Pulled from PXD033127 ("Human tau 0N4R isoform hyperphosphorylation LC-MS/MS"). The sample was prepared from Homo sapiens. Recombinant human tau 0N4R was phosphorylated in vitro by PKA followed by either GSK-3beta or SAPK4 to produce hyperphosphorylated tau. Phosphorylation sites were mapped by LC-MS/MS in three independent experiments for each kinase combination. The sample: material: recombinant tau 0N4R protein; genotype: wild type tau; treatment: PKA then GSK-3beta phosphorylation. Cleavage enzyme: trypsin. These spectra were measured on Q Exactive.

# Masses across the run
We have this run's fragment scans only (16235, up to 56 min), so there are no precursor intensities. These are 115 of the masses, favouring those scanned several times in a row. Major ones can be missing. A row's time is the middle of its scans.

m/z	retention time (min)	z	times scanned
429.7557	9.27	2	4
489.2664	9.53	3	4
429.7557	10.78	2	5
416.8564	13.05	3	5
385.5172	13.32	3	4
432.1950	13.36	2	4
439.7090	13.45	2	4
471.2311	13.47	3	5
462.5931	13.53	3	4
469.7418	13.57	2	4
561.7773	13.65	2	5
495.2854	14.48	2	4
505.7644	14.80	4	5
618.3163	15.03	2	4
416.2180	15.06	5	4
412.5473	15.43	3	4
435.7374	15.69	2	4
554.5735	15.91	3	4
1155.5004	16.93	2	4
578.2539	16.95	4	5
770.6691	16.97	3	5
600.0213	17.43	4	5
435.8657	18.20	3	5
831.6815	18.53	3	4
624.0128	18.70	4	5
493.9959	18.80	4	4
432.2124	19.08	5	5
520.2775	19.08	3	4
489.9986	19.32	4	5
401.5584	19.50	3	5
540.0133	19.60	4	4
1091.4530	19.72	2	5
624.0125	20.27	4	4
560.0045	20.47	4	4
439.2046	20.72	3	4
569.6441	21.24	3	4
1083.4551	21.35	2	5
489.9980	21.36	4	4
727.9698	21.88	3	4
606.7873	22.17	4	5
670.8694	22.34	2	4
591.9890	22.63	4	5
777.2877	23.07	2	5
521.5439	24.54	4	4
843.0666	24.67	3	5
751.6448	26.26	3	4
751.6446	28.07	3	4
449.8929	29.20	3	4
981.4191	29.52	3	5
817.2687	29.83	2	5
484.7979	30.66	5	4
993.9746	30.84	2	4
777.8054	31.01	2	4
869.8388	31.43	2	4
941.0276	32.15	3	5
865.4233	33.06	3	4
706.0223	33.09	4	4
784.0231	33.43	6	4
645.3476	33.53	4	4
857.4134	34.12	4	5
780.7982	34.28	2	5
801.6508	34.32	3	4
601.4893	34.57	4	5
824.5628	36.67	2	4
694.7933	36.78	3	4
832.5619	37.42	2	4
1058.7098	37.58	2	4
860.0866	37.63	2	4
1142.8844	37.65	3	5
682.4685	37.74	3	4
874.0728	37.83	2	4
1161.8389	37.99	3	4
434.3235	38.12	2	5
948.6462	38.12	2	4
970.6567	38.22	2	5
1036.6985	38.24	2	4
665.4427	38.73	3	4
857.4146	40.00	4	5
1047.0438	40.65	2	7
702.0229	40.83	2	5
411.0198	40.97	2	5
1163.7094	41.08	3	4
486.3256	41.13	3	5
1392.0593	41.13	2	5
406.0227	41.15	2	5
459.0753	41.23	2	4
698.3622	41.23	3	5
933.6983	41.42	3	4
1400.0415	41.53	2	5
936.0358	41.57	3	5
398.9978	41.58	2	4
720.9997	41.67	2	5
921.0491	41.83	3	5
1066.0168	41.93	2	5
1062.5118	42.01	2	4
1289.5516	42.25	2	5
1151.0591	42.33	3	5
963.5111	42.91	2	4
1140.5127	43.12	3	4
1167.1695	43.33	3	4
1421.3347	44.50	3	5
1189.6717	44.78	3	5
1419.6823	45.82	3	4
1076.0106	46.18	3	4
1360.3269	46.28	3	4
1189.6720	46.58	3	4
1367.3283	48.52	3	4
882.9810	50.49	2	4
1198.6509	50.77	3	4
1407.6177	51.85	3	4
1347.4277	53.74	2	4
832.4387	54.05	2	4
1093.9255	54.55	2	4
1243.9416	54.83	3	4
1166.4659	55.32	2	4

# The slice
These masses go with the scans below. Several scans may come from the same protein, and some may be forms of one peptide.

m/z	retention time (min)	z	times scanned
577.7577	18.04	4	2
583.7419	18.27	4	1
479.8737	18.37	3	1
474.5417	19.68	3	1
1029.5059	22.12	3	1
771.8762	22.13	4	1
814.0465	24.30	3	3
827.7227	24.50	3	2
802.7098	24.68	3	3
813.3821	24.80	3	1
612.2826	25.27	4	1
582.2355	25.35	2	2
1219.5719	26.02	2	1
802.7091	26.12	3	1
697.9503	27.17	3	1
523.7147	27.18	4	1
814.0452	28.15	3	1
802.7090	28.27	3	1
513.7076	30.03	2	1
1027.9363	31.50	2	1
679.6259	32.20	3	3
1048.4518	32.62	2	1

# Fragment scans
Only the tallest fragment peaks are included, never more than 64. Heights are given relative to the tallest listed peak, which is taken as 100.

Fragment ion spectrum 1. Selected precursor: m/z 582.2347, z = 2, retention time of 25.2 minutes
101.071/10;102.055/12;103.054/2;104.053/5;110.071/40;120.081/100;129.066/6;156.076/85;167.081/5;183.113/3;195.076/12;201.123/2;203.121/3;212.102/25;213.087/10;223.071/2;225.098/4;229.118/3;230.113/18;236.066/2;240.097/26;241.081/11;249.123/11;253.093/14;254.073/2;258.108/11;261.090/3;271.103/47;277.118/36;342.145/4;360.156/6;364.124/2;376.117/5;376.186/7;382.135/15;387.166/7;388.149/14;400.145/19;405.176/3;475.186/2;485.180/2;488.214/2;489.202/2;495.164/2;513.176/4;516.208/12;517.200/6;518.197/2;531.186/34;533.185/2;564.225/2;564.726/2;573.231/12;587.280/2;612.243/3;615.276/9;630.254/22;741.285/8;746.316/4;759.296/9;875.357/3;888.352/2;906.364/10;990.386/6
Ions assigned:
y1: 156.08
y2: 271.10
y3: 400.15
y4: 531.19
y5: 630.25
y6: 759.30
y7: 906.36
b2: 258.11
b3: 405.18
y2-18: 253.09
y3-18: 382.14
y4-18: 513.18
y5-18: 612.24
y6-18: 741.29
y7-18: 888.35
b2-18: 240.10
b2-17: 241.08
b3-18: 387.17
b3-17: 388.15
b4-18: 516.21
b5-18: 615.28
b6-18: 746.32
b7-18: 875.36
b8-18: 990.39
a1: 101.07
a2: 230.11
precursor-18^2+: 573.23
internal EV-28: 201.12
internal EV: 229.12
internal EF-28: 249.12
internal ME: 261.09
internal EF: 277.12
internal EVM-18: 342.15
internal EVM: 360.16
internal MED: 376.12
internal FEV: 376.19
internal VMED: 475.19
internal EVME: 489.20
immonium E: 102.06
immonium M: 104.05
immonium H: 110.07
immonium F: 120.08
Candidate sequences:
  QEFEVMEDH	very strong, 99%

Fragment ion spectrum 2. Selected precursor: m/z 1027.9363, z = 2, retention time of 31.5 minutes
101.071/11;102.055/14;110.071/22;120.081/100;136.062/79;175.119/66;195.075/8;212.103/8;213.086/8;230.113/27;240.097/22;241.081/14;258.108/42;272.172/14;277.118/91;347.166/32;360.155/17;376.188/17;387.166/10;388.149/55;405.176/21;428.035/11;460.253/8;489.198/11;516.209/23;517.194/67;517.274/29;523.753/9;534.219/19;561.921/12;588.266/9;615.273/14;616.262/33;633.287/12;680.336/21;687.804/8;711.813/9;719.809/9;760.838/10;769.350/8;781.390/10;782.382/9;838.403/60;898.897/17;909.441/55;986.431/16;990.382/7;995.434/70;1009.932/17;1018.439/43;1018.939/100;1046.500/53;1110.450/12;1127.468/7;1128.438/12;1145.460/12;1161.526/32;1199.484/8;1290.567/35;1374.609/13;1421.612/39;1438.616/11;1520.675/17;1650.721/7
Ions assigned:
y1: 175.12
y3: 347.17
y4: 460.25
y5: 517.27
y6: 680.34
y7: 781.39
y8: 838.40
y9: 909.44
y10: 1046.50
y10^2+: 523.75
y11: 1161.53
y12: 1290.57
y13: 1421.61
y14: 1520.68
y14^2+: 760.84
y16^2+: 898.90
b2: 258.11
b3: 405.18
b4: 534.22
b5: 633.29
b9: 1145.46
b2-18: 240.10
b2-17: 241.08
b3-18: 387.17
b3-17: 388.15
b4-18: 516.21
b4-17: 517.19
b5-18: 615.27
b5-17: 616.26
b8-18: 990.38
b9-17: 1128.44
a1: 101.07
a2: 230.11
precursor-18^2+: 1018.44
precursor-17^2+: 1018.94
internal EF: 277.12
internal FEV: 376.19
internal EVME: 489.20
immonium E: 102.06
immonium H: 110.07
immonium F: 120.08
Candidate sequences:
  QEFEVMEDHAGTYGLGDR as its M+1 isotope	strong, 90%

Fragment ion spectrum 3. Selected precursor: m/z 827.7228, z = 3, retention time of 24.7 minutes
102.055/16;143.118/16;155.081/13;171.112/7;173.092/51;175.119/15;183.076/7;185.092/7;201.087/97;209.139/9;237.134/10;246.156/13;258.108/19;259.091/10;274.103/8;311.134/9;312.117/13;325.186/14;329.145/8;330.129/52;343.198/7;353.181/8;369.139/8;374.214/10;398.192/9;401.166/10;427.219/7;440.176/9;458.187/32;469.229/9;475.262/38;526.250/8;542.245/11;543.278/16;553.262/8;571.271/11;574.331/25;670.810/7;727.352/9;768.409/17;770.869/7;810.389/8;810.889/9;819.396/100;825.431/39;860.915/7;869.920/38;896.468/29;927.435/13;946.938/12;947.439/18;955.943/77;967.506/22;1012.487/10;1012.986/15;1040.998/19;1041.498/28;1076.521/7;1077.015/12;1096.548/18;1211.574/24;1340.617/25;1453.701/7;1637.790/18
Ions assigned:
y1: 175.12
y2: 246.16
y3: 374.21
y4: 475.26
y5: 574.33
y6: 768.41
y7: 825.43
y8: 896.47
y9: 967.51
y10: 1096.55
y11: 1211.57
y12: 1340.62
y12^2+: 670.81
y13: 1453.70
y13^2+: 727.35
y14^2+: 770.87
y15: 1637.79
y15^2+: 819.40
y16^2+: 869.92
y17^2+: 927.44
y18^2+: 955.94
y19^2+: 1012.49
y20^2+: 1041.00
y21^2+: 1076.52
b2: 201.09
b3: 330.13
b4: 401.17
b5: 458.19
b6: 571.27
y15-18^2+: 810.39
y15-17^2+: 810.89
y16-18^2+: 860.92
y18-18^2+: 946.94
y18-17^2+: 947.44
b2-18: 183.08
b3-18: 312.12
b5-18: 440.18
b6-18: 553.26
a2: 173.09
a6: 543.28
internal GI-28: 143.12
internal GI: 171.11
internal PS: 185.09
internal EAG: 258.11
internal EE: 259.09
internal GDT: 274.10
internal EAAG: 329.15
internal PSLE: 427.22
internal PSLED: 542.25
immonium E: 102.06
y19^2+ isotope: 1012.99
y20^2+ isotope: 1041.50
y21^2+ isotope: 1077.02
Candidate sequences:
  AEEAGIGDTPSLEDEAAGH(+57.02)VTQAR	strong, 90%

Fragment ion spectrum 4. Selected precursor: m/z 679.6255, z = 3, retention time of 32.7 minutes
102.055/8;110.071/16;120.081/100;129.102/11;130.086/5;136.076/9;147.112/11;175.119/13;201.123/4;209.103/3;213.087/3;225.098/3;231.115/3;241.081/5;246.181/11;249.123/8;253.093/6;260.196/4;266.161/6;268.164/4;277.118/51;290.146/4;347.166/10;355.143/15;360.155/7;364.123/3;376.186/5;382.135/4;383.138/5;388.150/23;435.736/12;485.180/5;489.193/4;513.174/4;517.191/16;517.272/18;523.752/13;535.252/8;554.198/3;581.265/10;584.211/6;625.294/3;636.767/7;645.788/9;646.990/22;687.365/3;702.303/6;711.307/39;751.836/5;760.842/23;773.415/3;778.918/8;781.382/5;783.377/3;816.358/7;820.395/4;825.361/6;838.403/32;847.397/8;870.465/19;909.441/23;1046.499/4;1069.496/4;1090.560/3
Ions assigned:
y1: 175.12
y2: 290.15
y3: 347.17
y5: 517.27
y7: 781.38
y8: 838.40
y9: 909.44
y10: 1046.50
y10^2+: 523.75
y11^2+: 581.27
y12^2+: 645.79
y13^2+: 711.31
y14^2+: 760.84
y15^2+: 825.36
b2: 241.08
b3: 388.15
b4: 517.19
y8-18: 820.40
y13-18^2+: 702.30
y14-18^2+: 751.84
y15-18^2+: 816.36
a2: 213.09
a3: 360.16
a4: 489.19
internal HA: 209.10
internal DH-28: 225.10
internal VM: 231.12
internal EF-28: 249.12
internal DH: 253.09
internal EF: 277.12
internal EDH-18: 364.12
internal FEV: 376.19
internal EDH: 382.14
internal MEDH: 513.17
immonium E: 102.06
immonium H: 110.07
immonium F: 120.08
immonium Y: 136.08
Candidate sequences:
  (-17.03)-QEFEVMEDHAGTYGLGDR	very strong, 99%

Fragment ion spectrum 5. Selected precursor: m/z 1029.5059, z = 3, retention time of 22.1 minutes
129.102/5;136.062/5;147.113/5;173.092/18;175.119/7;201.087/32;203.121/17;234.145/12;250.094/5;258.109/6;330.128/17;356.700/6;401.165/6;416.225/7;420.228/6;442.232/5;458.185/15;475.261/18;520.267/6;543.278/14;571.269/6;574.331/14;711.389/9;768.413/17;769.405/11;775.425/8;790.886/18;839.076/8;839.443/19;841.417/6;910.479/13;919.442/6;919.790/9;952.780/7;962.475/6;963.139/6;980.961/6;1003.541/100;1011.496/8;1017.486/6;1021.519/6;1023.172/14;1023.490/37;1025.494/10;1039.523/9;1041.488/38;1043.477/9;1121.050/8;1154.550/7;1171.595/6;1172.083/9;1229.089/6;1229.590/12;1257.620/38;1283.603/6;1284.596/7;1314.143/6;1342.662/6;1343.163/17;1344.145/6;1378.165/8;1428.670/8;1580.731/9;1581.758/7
Ions assigned:
y1: 147.11
y2: 234.15
y21^2+: 1121.05
y22^2+: 1171.60
y23^2+: 1229.09
y24^2+: 1257.62
y25^2+: 1314.14
y26^2+: 1342.66
y27^2+: 1378.17
b2: 201.09
b3: 330.13
b4: 401.17
b5: 458.19
b6: 571.27
y1-18: 129.10
a2: 173.09
a6: 543.28
precursor-17^3+: 1023.17
internal EAG: 258.11
y23^2+ isotope: 1229.59
y26^2+ isotope: 1343.16
Candidate sequences:
  AEEAGIGDTPSLEDEAAGHVTQARMVSKSK as its M+2 isotope	strong, 90%

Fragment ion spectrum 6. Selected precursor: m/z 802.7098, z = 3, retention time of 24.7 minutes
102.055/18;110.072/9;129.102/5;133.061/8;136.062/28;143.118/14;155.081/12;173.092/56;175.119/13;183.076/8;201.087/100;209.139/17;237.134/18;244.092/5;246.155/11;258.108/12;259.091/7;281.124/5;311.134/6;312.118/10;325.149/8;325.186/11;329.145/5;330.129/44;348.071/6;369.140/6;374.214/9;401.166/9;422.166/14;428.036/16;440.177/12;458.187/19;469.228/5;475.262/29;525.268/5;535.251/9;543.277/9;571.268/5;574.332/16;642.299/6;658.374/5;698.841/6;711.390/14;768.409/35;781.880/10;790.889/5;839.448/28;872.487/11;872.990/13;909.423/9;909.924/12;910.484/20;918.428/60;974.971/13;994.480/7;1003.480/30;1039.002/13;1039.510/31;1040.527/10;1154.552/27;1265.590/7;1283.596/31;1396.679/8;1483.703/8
Ions assigned:
y1: 175.12
y2: 246.16
y3: 374.21
y4: 475.26
y5: 574.33
y6: 711.39
y7: 768.41
y8: 839.45
y9: 910.48
y11: 1154.55
y12: 1283.60
y12^2+: 642.30
y13: 1396.68
y13^2+: 698.84
y14: 1483.70
y15^2+: 790.89
y18^2+: 918.43
y19^2+: 974.97
y20^2+: 1003.48
y21^2+: 1039.00
b2: 201.09
b3: 330.13
b4: 401.17
b5: 458.19
b6: 571.27
y12-18: 1265.59
y15-18^2+: 781.88
y18-18^2+: 909.42
y20-18^2+: 994.48
b2-18: 183.08
b3-18: 312.12
b5-18: 440.18
a2: 173.09
a6: 543.28
internal HV-28: 209.14
internal HV: 237.13
internal EAG: 258.11
internal EE: 259.09
internal GIGD(-18.01): 325.15
internal EAAG: 329.15
immonium E: 102.06
immonium H: 110.07
y18-18^2+ isotope: 909.92
y21^2+ isotope: 1039.51
Candidate sequences:
  AEEAGIGD(-18.01)TPSLEDEAAGHVTQAR	weak, 45%
  AEEAGIGDTPS(-18.01)LEDEAAGHVTQAR	very weak, 20%
  AEEAGIGDT(-18.01)PSLEDEAAGHVTQAR	very weak, 20%
Same sequence; the site is what is uncertain.

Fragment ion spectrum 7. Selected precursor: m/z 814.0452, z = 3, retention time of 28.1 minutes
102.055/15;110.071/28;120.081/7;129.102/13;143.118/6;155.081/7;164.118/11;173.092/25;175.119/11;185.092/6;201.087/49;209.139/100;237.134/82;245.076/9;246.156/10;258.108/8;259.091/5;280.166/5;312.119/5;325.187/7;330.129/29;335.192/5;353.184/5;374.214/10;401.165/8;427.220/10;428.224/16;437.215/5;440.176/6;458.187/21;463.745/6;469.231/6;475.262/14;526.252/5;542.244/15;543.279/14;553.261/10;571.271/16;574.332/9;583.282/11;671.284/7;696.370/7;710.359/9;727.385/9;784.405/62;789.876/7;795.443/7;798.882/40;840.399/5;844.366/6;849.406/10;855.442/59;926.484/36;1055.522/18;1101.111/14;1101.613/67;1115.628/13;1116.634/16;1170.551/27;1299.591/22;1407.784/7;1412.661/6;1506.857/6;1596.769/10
Against scan 3, the neutral mass is about 41.03 Da lighter. Recurring here: scan 3's b4, b5, b6, y1, y2, y3, y4 and y5. Shifted by that mass: that scan's y6 to 727.39, y7 to 784.41, y8 to 855.44, y9 to 926.48, y10 to 1055.52.
Ions assigned:
y1: 175.12
y2: 246.16
y3: 374.21
y4: 475.26
y5: 574.33
y6: 727.39
y7: 784.41
y8: 855.44
y8^2+: 428.22
y9: 926.48
y9^2+: 463.75
y10: 1055.52
y11: 1170.55
y12: 1299.59
y15: 1596.77
y15^2+: 798.88
y16^2+: 849.41
b2: 201.09
b3: 330.13
b4: 401.17
b5: 458.19
b6: 571.27
b9: 844.37
y6-17: 710.36
y15-18^2+: 789.88
y16-18^2+: 840.40
b3-18: 312.12
b5-18: 440.18
b6-18: 553.26
a2: 173.09
a6: 543.28
internal PS: 185.09
internal ED: 245.08
internal EAG: 258.11
internal EE: 259.09
internal PSLE: 427.22
internal PSLED: 542.24
internal PSLEDE: 671.28
immonium E: 102.06
immonium H: 110.07
Candidate sequences:
  AEEAGIGDTPSLEDEAAGH(+15.99)VTQAR	strong, 90%

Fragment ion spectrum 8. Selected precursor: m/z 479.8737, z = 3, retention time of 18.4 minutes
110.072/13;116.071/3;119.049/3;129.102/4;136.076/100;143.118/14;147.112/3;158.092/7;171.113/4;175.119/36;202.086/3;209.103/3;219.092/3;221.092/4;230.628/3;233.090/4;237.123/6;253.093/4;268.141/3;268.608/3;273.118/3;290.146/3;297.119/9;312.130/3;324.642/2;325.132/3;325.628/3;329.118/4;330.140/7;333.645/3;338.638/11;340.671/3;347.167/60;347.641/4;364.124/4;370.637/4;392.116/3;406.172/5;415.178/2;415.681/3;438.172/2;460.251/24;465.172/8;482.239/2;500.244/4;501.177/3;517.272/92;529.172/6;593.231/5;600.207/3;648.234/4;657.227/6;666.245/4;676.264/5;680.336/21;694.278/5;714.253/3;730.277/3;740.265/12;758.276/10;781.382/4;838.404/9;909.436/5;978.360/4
Compared with scan 4, this peptide measures about 599.26 Da lighter. Shared peaks include scan 4's y1, y2, y3, y5, y7, y8 and y9.
Ions assigned:
y1: 175.12
y2: 290.15
y3: 347.17
y4: 460.25
y4^2+: 230.63
y5: 517.27
y6: 680.34
y6^2+: 340.67
y7: 781.38
y8: 838.40
y9: 909.44
b3: 392.12
b4: 529.17
b5: 600.21
b6: 657.23
b6^2+: 329.12
b7: 758.28
b9: 978.36
y1-17: 158.09
y2-17: 273.12
y3-17: 330.14
y5-17: 500.24
b4-64: 465.17
b6-64: 593.23
b7-64: 694.28
b7-18: 740.27
b7-18^2+: 370.64
a4: 501.18
a7: 730.28
internal GL-28: 143.12
internal GL: 171.11
internal HA: 209.10
internal YG: 221.09
internal DH: 253.09
immonium H: 110.07
immonium Y: 136.08
Candidate sequences:
  M(+15.99)EDHAGTYGLGDR	very strong, 98%

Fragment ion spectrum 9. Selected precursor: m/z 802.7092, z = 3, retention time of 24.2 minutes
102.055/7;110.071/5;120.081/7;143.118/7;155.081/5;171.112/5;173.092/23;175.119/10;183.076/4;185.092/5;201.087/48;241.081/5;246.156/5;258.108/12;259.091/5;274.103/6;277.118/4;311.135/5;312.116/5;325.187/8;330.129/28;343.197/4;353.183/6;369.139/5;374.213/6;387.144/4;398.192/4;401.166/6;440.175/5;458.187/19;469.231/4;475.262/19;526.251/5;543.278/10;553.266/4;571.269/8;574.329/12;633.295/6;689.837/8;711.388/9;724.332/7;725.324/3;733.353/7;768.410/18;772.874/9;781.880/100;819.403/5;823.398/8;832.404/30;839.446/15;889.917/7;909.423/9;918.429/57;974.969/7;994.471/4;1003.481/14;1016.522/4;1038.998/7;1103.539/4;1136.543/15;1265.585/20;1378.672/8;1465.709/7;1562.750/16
Ions assigned:
y1: 175.12
y2: 246.16
y3: 374.21
y4: 475.26
y5: 574.33
y6: 711.39
y7: 768.41
y8: 839.45
y11: 1136.54
y12: 1265.59
y12^2+: 633.30
y13: 1378.67
y13^2+: 689.84
y14: 1465.71
y14^2+: 733.35
y15: 1562.75
y15^2+: 781.88
y16^2+: 832.40
y17^2+: 889.92
y18^2+: 918.43
y19^2+: 974.97
y20^2+: 1003.48
y21^2+: 1039.00
b2: 201.09
b3: 330.13
b4: 401.17
b5: 458.19
b6: 571.27
y15-18^2+: 772.87
y16-18^2+: 823.40
y18-18^2+: 909.42
y20-18^2+: 994.47
b2-18: 183.08
b3-18: 312.12
b5-18: 440.18
a2: 173.09
a6: 543.28
internal GI-28: 143.12
internal GI: 171.11
internal PS: 185.09
internal EE-18: 241.08
internal EAG: 258.11
internal EE: 259.09
internal GDT: 274.10
internal E(-18.01)AAG: 311.14
internal DE(-18.01)AA: 369.14
immonium E: 102.06
immonium H: 110.07
Candidate sequences:
  AEEAGIGDTPSLEDE(-18.01)AAGHVTQAR	weak, 45%
  AEEAGIGDTPSLED(-18.01)EAAGHVTQAR	weak, 40%
Same sequence; the site is what is uncertain.

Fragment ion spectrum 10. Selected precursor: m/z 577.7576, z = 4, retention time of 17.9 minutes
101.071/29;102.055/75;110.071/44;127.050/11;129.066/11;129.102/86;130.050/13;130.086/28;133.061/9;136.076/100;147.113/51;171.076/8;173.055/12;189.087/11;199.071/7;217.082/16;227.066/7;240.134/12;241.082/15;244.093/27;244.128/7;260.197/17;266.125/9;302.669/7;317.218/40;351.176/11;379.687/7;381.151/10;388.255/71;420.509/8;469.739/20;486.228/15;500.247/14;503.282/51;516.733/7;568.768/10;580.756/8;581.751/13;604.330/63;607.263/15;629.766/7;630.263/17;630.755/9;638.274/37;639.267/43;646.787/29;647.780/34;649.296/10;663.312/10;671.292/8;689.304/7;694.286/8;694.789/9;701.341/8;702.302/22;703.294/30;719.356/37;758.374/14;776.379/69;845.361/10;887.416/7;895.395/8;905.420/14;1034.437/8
Ions assigned: -
Candidate sequences: unassigned

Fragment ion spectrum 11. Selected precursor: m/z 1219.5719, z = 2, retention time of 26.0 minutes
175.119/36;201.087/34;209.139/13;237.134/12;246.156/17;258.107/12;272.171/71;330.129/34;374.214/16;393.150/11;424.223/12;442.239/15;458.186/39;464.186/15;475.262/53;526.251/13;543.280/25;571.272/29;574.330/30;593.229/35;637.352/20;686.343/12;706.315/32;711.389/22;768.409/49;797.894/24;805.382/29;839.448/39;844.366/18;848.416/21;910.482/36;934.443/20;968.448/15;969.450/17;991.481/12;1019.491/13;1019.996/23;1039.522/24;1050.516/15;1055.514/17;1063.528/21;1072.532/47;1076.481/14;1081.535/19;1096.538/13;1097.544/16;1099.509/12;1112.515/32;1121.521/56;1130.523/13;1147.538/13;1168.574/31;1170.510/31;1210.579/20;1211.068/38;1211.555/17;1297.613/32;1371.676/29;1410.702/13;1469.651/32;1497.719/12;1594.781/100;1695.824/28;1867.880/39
Ions assigned: -
Candidate sequences: not identified

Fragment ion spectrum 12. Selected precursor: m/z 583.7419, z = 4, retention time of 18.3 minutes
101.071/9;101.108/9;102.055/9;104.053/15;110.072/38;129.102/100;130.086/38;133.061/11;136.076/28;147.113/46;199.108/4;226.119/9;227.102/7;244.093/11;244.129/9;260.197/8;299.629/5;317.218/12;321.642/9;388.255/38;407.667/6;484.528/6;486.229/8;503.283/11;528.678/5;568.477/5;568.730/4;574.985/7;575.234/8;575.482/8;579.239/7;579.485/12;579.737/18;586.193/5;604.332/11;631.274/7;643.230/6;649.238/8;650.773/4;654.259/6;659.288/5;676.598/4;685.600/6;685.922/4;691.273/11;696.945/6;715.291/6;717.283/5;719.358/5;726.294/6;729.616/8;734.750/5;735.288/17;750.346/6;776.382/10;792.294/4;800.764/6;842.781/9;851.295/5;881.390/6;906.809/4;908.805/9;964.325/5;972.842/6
Ions assigned:
y1: 147.11
y2: 260.20
y3: 317.22
y4: 388.26
y5: 503.28
y6: 604.33
y7: 719.36
y8: 776.38
y13^2+: 726.29
y13^3+: 484.53
y18^3+: 654.26
y19^3+: 696.95
y20^3+: 735.29
b2: 244.13
b5: 486.23
b7: 750.35
b8: 881.39
b11^2+: 631.27
b17^2+: 972.84
y1-18: 129.10
y1-17: 130.09
y13-18^2+: 717.28
b2-18: 226.12
b2-17: 227.10
a1: 101.11
precursor-18^4+: 579.24
precursor-17^4+: 579.49
internal DQ: 244.09
immonium Q: 101.07
immonium M: 104.05
immonium H: 110.07
immonium Y: 136.08
precursor-17^4+ isotope: 579.74
Candidate sequences:
  KDQGGYTMHQDQEGDTDAGLK with a calcium ion in place of two protons (+37.947 Da); the site is not settled	strong, 90%

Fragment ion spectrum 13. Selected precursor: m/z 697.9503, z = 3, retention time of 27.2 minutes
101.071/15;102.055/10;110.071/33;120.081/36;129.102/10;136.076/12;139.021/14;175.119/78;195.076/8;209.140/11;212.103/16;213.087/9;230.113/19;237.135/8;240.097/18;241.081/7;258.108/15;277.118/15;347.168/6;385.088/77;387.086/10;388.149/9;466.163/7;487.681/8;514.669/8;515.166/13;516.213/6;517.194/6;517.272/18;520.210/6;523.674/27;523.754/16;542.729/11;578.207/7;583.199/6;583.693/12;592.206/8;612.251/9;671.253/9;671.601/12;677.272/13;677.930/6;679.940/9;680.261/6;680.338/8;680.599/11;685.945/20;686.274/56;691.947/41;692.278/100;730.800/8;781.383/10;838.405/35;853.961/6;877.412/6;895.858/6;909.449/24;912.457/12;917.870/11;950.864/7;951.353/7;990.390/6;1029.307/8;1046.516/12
Against scan 4, this peptide measures about 54.97 Da heavier. Shared peaks include scan 4's y1, y3, y5, y7, y8, y9 and y10^2+.
Ions assigned:
y1: 175.12
y3: 347.17
y5: 517.27
y6: 680.34
y7: 781.38
y8: 838.41
y9: 909.45
y10^2+: 523.75
y16^2+: 917.87
y16^3+: 612.25
b2: 258.11
b9^2+: 592.21
b2-18: 240.10
b2-17: 241.08
b3-17: 388.15
b4-18: 516.21
b4-17: 517.19
b9-18^2+: 583.20
b9-17^2+: 583.69
a1: 101.07
a2: 230.11
precursor-18^3+: 691.95
precursor-17^3+: 692.28
internal EF: 277.12
immonium E: 102.06
immonium H: 110.07
immonium F: 120.08
immonium Y: 136.08
Candidate sequences:
  QEFEVMEDHAGTYGLGDR with a calcium ion in place of two protons (+37.947 Da); the site is not settled	strong, 90%

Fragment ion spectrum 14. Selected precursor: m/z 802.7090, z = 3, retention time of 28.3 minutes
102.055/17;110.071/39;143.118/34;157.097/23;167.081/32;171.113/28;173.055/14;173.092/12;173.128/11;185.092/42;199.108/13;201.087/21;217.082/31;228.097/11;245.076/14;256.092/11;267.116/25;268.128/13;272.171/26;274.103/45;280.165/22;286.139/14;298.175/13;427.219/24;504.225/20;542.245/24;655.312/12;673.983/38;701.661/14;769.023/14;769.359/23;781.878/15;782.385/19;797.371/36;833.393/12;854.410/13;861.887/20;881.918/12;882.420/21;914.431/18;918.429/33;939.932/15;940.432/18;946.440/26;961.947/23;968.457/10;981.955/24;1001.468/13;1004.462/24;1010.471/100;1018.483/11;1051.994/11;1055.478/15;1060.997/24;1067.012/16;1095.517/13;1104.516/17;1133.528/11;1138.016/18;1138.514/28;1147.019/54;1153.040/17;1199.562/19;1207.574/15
Ions assigned:
y15^2+: 781.88
y18^2+: 918.43
b2: 201.09
a2: 173.09
immonium E: 102.06
immonium H: 110.07
y15^2+ isotope: 782.39
Candidate sequences:
  AEEAGIGDTPS(-18.01)LEDEAAGHVTQAR	very weak, 5%
  AEEAGIGDTPSLE(-18.01)DEAAGHVTQAR	very weak, 5%
  AEEAGIGDTPSLEDE(-18.01)AAGHVTQAR	very weak, 5%
  AEEAGIGDTPSLED(-18.01)EAAGHVTQAR	very weak, 5%
Same sequence; the site is what is uncertain.

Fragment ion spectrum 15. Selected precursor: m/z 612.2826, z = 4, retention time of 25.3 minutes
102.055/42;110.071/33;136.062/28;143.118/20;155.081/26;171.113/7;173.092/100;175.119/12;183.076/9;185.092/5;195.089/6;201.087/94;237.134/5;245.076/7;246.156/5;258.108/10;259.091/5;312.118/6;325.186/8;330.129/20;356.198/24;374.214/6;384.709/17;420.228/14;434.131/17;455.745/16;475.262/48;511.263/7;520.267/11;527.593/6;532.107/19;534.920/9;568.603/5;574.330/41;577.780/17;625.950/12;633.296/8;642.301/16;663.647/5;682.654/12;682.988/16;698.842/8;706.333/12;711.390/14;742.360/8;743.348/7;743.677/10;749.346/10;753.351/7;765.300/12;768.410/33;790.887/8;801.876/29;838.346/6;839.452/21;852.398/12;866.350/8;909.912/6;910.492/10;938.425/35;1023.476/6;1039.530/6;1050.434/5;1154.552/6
Compared with scan 3, the neutral mass is about 35.05 Da lighter. Shared peaks include scan 3's b2, b3, y1, y2, y3, y4 and y5. Moved by the same mass, divided by the ion's charge: that scan's y17^2+ to 909.91, y18^2+ to 938.43, y20^2+ to 1023.48.
Ions assigned:
y1: 175.12
y2: 246.16
y3: 374.21
y4: 475.26
y5: 574.33
y6: 711.39
y6^2+: 356.20
y7: 768.41
y7^2+: 384.71
y8: 839.45
y8^2+: 420.23
y9: 910.49
y9^2+: 455.75
y10: 1039.53
y10^2+: 520.27
y11: 1154.55
y11^2+: 577.78
y12^2+: 642.30
y13^2+: 698.84
y14^2+: 742.36
y15^2+: 790.89
y15^3+: 527.59
y17^2+: 909.91
y18^2+: 938.43
y18^3+: 625.95
y19^3+: 663.65
y20^2+: 1023.48
y20^3+: 682.65
y21^3+: 706.33
y22^3+: 749.35
b2: 201.09
b3: 330.13
b8: 765.30
b9: 866.35
b11: 1050.43
y10-18^2+: 511.26
y12-18^2+: 633.30
b2-18: 183.08
b3-18: 312.12
a2: 173.09
internal GI-28: 143.12
internal GI: 171.11
internal PS: 185.09
internal GH: 195.09
internal HV: 237.13
internal ED: 245.08
internal EAG: 258.11
internal EE: 259.09
immonium E: 102.06
immonium H: 110.07
y20^3+ isotope: 682.99
Candidate sequences:
  AEEAGIGDTPSLEDEAAGHVTQAR + a sodium ion in place of a proton (+21.982 Da) (site open)	strong, 90%

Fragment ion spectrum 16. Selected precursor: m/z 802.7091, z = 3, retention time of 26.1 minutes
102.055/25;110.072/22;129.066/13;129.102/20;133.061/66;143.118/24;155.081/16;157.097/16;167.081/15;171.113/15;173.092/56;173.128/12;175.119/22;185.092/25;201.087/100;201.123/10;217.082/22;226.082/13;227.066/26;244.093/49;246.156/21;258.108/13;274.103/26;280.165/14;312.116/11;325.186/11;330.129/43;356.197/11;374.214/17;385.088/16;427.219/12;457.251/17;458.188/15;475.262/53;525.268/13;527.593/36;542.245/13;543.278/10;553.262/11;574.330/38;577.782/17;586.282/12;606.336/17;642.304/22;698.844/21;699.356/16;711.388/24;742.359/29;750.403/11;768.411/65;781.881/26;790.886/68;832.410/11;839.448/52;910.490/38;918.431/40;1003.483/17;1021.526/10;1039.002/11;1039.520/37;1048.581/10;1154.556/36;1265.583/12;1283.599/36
Ions assigned: -
Candidate sequences: unidentified

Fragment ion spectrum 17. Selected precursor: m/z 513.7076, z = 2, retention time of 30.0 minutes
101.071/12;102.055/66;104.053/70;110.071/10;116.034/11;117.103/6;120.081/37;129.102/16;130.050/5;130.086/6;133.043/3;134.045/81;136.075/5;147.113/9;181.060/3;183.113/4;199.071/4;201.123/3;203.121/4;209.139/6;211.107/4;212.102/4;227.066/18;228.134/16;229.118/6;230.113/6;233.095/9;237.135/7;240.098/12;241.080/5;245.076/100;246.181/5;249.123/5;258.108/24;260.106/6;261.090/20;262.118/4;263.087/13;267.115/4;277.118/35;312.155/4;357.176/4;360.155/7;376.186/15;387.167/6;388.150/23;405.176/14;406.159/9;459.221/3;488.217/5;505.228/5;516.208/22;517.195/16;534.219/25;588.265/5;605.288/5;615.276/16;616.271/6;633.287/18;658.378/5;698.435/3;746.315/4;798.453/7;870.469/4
Against scan 1, this peptide measures about 137.05 Da lighter. Recurring here: scan 1's b2 and b3. Shifted by that mass: that scan's y2 to 134.05 (y1 here), y3 to 263.09 (y2 here).
Ions assigned:
y1: 134.05
y2: 263.09
b2: 258.11
b3: 405.18
b4: 534.22
b5: 633.29
y1-18: 116.03
y2-18: 245.08
b2-18: 240.10
b2-17: 241.08
b3-18: 387.17
b3-17: 388.15
b4-18: 516.21
b4-17: 517.20
b5-18: 615.28
b6-18: 746.32
a1: 101.07
a2: 230.11
a5: 605.29
internal EV-28: 201.12
internal EV-18: 211.11
internal EV: 229.12
internal ME-28: 233.10
internal EF-28: 249.12
internal ME: 261.09
internal EF: 277.12
internal FEV: 376.19
internal EFE: 406.16
internal EFEV: 505.23
immonium E: 102.06
immonium M: 104.05
immonium F: 120.08
Candidate sequences:
  QEFEVMED	very strong, 99%

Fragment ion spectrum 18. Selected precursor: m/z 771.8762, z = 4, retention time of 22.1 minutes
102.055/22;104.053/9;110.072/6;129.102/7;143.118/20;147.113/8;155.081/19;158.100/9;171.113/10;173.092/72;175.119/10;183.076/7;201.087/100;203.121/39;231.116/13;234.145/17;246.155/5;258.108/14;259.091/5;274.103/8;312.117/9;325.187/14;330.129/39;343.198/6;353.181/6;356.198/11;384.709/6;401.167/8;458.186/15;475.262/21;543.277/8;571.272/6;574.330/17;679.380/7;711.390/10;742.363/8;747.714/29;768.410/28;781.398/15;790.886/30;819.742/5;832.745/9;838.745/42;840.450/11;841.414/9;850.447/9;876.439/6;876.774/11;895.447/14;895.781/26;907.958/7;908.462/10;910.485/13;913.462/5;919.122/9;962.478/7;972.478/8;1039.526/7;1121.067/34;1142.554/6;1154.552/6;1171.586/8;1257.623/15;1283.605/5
Against scan 3, the neutral mass is about 603.33 Da heavier. Recurring here: scan 3's b2, b3, b4, b5 and b6. Shifted by that mass, divided by the ion's charge: scan 3's y12^2+ to 972.48 (y18^2+ here), y15^2+ to 1121.07 (y21^2+ here), y16^2+ to 1171.59 (y22^2+ here), y18^2+ to 1257.62 (y24^2+ here).
Ions assigned:
y1: 147.11
y2: 234.15
y6: 679.38
y16^2+: 850.45
y17^2+: 907.96
y18^2+: 972.48
y21^2+: 1121.07
y21^3+: 747.71
y22^2+: 1171.59
y22^3+: 781.40
y23^3+: 819.74
y24^2+: 1257.62
y24^3+: 838.75
y25^3+: 876.44
y26^3+: 895.45
y27^3+: 919.12
b2: 201.09
b3: 330.13
b4: 401.17
b5: 458.19
b6: 571.27
y1-18: 129.10
b2-18: 183.08
b3-18: 312.12
a2: 173.09
a6: 543.28
internal GI-28: 143.12
internal GI: 171.11
internal MV-28: 203.12
internal MV: 231.12
internal EAG: 258.11
internal EE: 259.09
internal GDT: 274.10
immonium E: 102.06
immonium M: 104.05
immonium H: 110.07
y25^3+ isotope: 876.77
y26^3+ isotope: 895.78
y17^2+ isotope: 908.46
Candidate sequences:
  AEEAGIGDTPSLEDEAAGHVTQARMVSKSK	strong, 90%

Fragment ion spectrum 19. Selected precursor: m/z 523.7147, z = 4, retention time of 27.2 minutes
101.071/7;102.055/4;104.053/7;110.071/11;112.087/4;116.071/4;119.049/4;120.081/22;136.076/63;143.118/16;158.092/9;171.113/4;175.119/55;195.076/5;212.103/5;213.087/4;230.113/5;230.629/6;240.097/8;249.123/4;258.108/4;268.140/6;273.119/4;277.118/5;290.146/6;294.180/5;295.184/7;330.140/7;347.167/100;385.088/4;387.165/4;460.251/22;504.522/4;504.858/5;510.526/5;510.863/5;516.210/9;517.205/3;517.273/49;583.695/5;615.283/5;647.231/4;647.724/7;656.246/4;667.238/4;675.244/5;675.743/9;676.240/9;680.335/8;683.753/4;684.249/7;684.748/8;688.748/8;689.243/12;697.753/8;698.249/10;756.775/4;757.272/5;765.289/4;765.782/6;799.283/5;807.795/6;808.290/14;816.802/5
Ions assigned:
y1: 175.12
y2: 290.15
y3: 347.17
y4: 460.25
y4^2+: 230.63
y5: 517.27
y6: 680.34
b2: 258.11
b14^2+: 816.80
y1-17: 158.09
y2-17: 273.12
y3-17: 330.14
b2-18: 240.10
b3-18: 387.17
b4-18: 516.21
b5-18: 615.28
b9-17^2+: 583.70
b11-18^2+: 647.23
b11-17^2+: 647.72
b12-18^2+: 697.75
b12-17^2+: 698.25
b14-18^2+: 807.80
b14-17^2+: 808.29
a1: 101.07
a2: 230.11
internal GL-28: 143.12
internal GL: 171.11
internal EF-28: 249.12
internal EF: 277.12
immonium E: 102.06
immonium M: 104.05
immonium H: 110.07
immonium R-17: 112.09
immonium F: 120.08
immonium Y: 136.08
Candidate sequences:
  QEFEVMEDHAGTYGLGDR with a calcium ion in place of two protons (+37.947 Da) (unlocalised)	weak, 40%

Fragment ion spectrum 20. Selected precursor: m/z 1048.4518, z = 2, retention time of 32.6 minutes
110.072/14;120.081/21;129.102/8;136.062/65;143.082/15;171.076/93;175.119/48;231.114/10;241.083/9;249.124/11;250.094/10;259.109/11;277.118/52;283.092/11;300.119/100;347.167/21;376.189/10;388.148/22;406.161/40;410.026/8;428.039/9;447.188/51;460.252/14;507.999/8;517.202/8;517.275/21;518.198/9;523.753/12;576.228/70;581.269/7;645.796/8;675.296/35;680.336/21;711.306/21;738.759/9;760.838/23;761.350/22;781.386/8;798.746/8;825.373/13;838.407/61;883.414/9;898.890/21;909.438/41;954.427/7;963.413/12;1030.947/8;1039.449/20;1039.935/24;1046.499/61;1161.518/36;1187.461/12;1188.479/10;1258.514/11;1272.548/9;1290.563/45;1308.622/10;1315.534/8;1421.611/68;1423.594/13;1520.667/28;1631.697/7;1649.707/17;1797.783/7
Compared with scan 13, the neutral mass is about 4.06 Da heavier. Recurring here: scan 13's y1, y3, y5, y6, y7, y8, y9 and y10^2+.
Ions assigned:
y1: 175.12
y3: 347.17
y4: 460.25
y5: 517.28
y6: 680.34
y7: 781.39
y8: 838.41
y9: 909.44
y10: 1046.50
y10^2+: 523.75
y11: 1161.52
y11^2+: 581.27
y12: 1290.56
y12^2+: 645.80
y13: 1421.61
y13^2+: 711.31
y14: 1520.67
y14^2+: 760.84
y15: 1649.71
y15^2+: 825.37
y16^2+: 898.89
y17^2+: 963.41
b1: 171.08
b2: 300.12
b3: 447.19
b4: 576.23
b5: 675.30
b9: 1187.46
b10: 1258.51
b11: 1315.53
y12-18: 1272.55
y15-18: 1631.70
y17-18^2+: 954.43
b2-17: 283.09
a1: 143.08
precursor-18^2+: 1039.45
precursor-17^2+: 1039.94
internal VM: 231.11
internal EF-28: 249.12
internal EF-18: 259.11
internal EF: 277.12
internal FEV: 376.19
internal EFE-18: 388.15
internal EFE: 406.16
immonium H: 110.07
immonium F: 120.08
Candidate sequences:
  (+42.01)-QEFEVMEDHAGTYGLGDR	strong, 90%

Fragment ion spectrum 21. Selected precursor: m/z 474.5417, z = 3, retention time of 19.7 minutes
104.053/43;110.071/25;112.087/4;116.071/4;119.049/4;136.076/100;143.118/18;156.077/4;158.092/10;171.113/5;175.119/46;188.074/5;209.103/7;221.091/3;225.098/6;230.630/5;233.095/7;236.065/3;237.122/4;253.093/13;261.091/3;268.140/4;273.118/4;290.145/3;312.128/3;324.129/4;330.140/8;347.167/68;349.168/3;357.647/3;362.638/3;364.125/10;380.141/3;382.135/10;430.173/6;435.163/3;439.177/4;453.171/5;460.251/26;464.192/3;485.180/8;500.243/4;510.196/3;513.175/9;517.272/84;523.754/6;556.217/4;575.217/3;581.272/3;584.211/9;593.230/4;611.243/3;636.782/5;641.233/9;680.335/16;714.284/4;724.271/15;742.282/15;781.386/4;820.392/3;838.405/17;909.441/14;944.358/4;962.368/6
Relative to scan 8, this peptide measures about 16.00 Da lighter. Shared peaks include that scan's y3, y4, y4^2+, y5, y6, y7, y8 and y9. Shifted by that mass: that scan's b4 to 513.18, b5 to 584.21, b6 to 641.23, b7 to 742.28, b9 to 962.37.
Ions assigned:
y1: 175.12
y2: 290.15
y3: 347.17
y4: 460.25
y4^2+: 230.63
y5: 517.27
y6: 680.34
y7: 781.39
y8: 838.41
y9: 909.44
y10^2+: 523.75
y11^2+: 581.27
b2: 261.09
b4: 513.18
b5: 584.21
b6: 641.23
b7: 742.28
b8^2+: 453.17
b9: 962.37
y1-17: 158.09
y2-17: 273.12
y3-17: 330.14
y5-17: 500.24
y8-18: 820.39
y12-18^2+: 636.78
b7-18: 724.27
b7-18^2+: 362.64
b9-18: 944.36
a2: 233.10
a4: 485.18
a5: 556.22
a7: 714.28
internal GL-28: 143.12
internal GL: 171.11
internal HA: 209.10
internal YG: 221.09
internal DH-28: 225.10
internal DH: 253.09
internal DHA: 324.13
internal EDH-18: 364.13
internal EDH: 382.14
immonium M: 104.05
immonium H: 110.07
immonium R-17: 112.09
immonium Y: 136.08
Candidate sequences:
  MEDHAGTYGLGDR	very strong, 99%

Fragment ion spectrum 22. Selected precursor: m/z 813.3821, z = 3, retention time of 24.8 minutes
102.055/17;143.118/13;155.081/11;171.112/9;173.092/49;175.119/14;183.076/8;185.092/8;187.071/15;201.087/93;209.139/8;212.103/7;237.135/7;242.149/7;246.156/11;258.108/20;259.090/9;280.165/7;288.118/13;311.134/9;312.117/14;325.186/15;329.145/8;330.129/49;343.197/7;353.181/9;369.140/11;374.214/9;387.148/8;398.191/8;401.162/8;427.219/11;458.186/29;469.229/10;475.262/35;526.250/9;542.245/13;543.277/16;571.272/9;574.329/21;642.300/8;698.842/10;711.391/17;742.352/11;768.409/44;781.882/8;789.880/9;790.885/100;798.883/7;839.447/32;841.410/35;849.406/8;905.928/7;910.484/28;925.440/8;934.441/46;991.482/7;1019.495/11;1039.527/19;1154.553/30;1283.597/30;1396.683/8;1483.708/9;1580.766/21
Ions assigned: -
Candidate sequences: not identified

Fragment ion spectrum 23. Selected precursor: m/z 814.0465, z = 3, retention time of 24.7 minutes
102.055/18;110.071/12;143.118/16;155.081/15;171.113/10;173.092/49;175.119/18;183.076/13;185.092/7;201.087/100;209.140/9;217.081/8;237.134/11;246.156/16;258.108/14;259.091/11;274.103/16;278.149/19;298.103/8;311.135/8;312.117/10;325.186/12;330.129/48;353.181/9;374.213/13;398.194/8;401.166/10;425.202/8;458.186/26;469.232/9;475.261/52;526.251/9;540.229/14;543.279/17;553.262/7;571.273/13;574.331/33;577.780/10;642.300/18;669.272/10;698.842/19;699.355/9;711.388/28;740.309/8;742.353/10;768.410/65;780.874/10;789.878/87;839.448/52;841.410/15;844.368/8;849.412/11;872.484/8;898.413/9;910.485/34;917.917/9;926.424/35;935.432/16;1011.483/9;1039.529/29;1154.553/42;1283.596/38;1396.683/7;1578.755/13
Same precursor as scan 7, but 3 min earlier. A modification may sit on another residue here, which would move the fragments between the two sites. The peaks in common include that scan's b6, b9, y1, y2, y3, y4, y5 and y16^2+.
Ions assigned:
y1: 175.12
y2: 246.16
y3: 374.21
y4: 475.26
y5: 574.33
y6: 711.39
y7: 768.41
y8: 839.45
y9: 910.49
y10: 1039.53
y11: 1154.55
y11^2+: 577.78
y12: 1283.60
y12^2+: 642.30
y13: 1396.68
y13^2+: 698.84
y14^2+: 742.35
y16^2+: 849.41
y18^2+: 935.43
b2: 201.09
b3: 330.13
b4: 401.17
b5: 458.19
b6: 571.27
b9: 844.37
y15-18: 1578.76
y15-18^2+: 789.88
y17-17^2+: 898.41
y18-18^2+: 926.42
y20-18^2+: 1011.48
b2-18: 183.08
b3-18: 312.12
b6-18: 553.26
a2: 173.09
a6: 543.28
internal GI-28: 143.12
internal GI: 171.11
internal HV-28: 209.14
internal DT: 217.08
internal HV: 237.13
internal EAG: 258.11
internal EE: 259.09
internal GDT: 274.10
immonium E: 102.06
immonium H: 110.07
Candidate sequences:
  AEEAGIGDTP(+15.99)SLEDEAAGHVTQAR	strong, 90%

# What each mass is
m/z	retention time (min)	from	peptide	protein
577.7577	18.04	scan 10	unassigned	-
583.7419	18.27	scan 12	KDQGGYTMHQDQEGDTDAGLK plus a calcium ion in place of two protons (+37.947 Da), site not determined	MAPT
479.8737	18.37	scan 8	M(+15.99)EDHAGTYGLGDR	MAPT
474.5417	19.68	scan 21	MEDHAGTYGLGDR	MAPT
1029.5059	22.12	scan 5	AEEAGIGDTPSLEDEAAGHVTQARMVSKSK as its M+2 isotope	a variant or close relative of MAPT
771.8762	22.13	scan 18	AEEAGIGDTPSLEDEAAGHVTQARMVSKSK	a variant or close relative of MAPT
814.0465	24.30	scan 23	AEEAGIGDTP(+15.99)SLEDEAAGHVTQAR	a variant or close relative of MAPT
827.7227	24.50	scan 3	AEEAGIGDTPSLEDEAAGH(+57.02)VTQAR	a variant or close relative of MAPT
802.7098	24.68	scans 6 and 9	AEEAGIGD(-18.01)TPSLEDEAAGHVTQAR (site uncertain)	a variant or close relative of MAPT
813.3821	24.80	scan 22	unassigned	-
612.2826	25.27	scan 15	AEEAGIGDTPSLEDEAAGHVTQAR and a sodium ion in place of a proton (+21.982 Da), position not fixed by the fragments	a variant or close relative of MAPT
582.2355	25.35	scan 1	QEFEVMEDH	MAPT
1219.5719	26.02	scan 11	unassigned	-
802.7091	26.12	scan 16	unassigned	-
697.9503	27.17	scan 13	QEFEVMEDHAGTYGLGDR and a calcium ion in place of two protons (+37.947 Da), position not fixed by the fragments	MAPT
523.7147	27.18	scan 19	QEFEVMEDHAGTYGLGDR and a calcium ion in place of two protons (+37.947 Da), position not fixed by the fragments (only a guess)	MAPT, if the peptide is right
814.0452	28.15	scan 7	AEEAGIGDTPSLEDEAAGH(+15.99)VTQAR	a variant or close relative of MAPT
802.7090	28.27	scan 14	AEEAGIGDTPS(-18.01)LEDEAAGHVTQAR (only a guess)	a variant or close relative of MAPT, if the peptide is right
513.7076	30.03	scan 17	QEFEVMED	MAPT
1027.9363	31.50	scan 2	QEFEVMEDHAGTYGLGDR as its M+1 isotope	MAPT
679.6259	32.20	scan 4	(-17.03)-QEFEVMEDHAGTYGLGDR	MAPT
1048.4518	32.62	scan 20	(+42.01)-QEFEVMEDHAGTYGLGDR	MAPT

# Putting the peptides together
- Scans 1, 2, 3, 4, 5, 6, 7, 8, 9, 12, 13, 15, 17, 18, 20, 21 and 23: 7 peptides of Microtubule-associated protein tau (MAPT, P10636) or of its close relatives. Scans 14 and 19 may belong here too.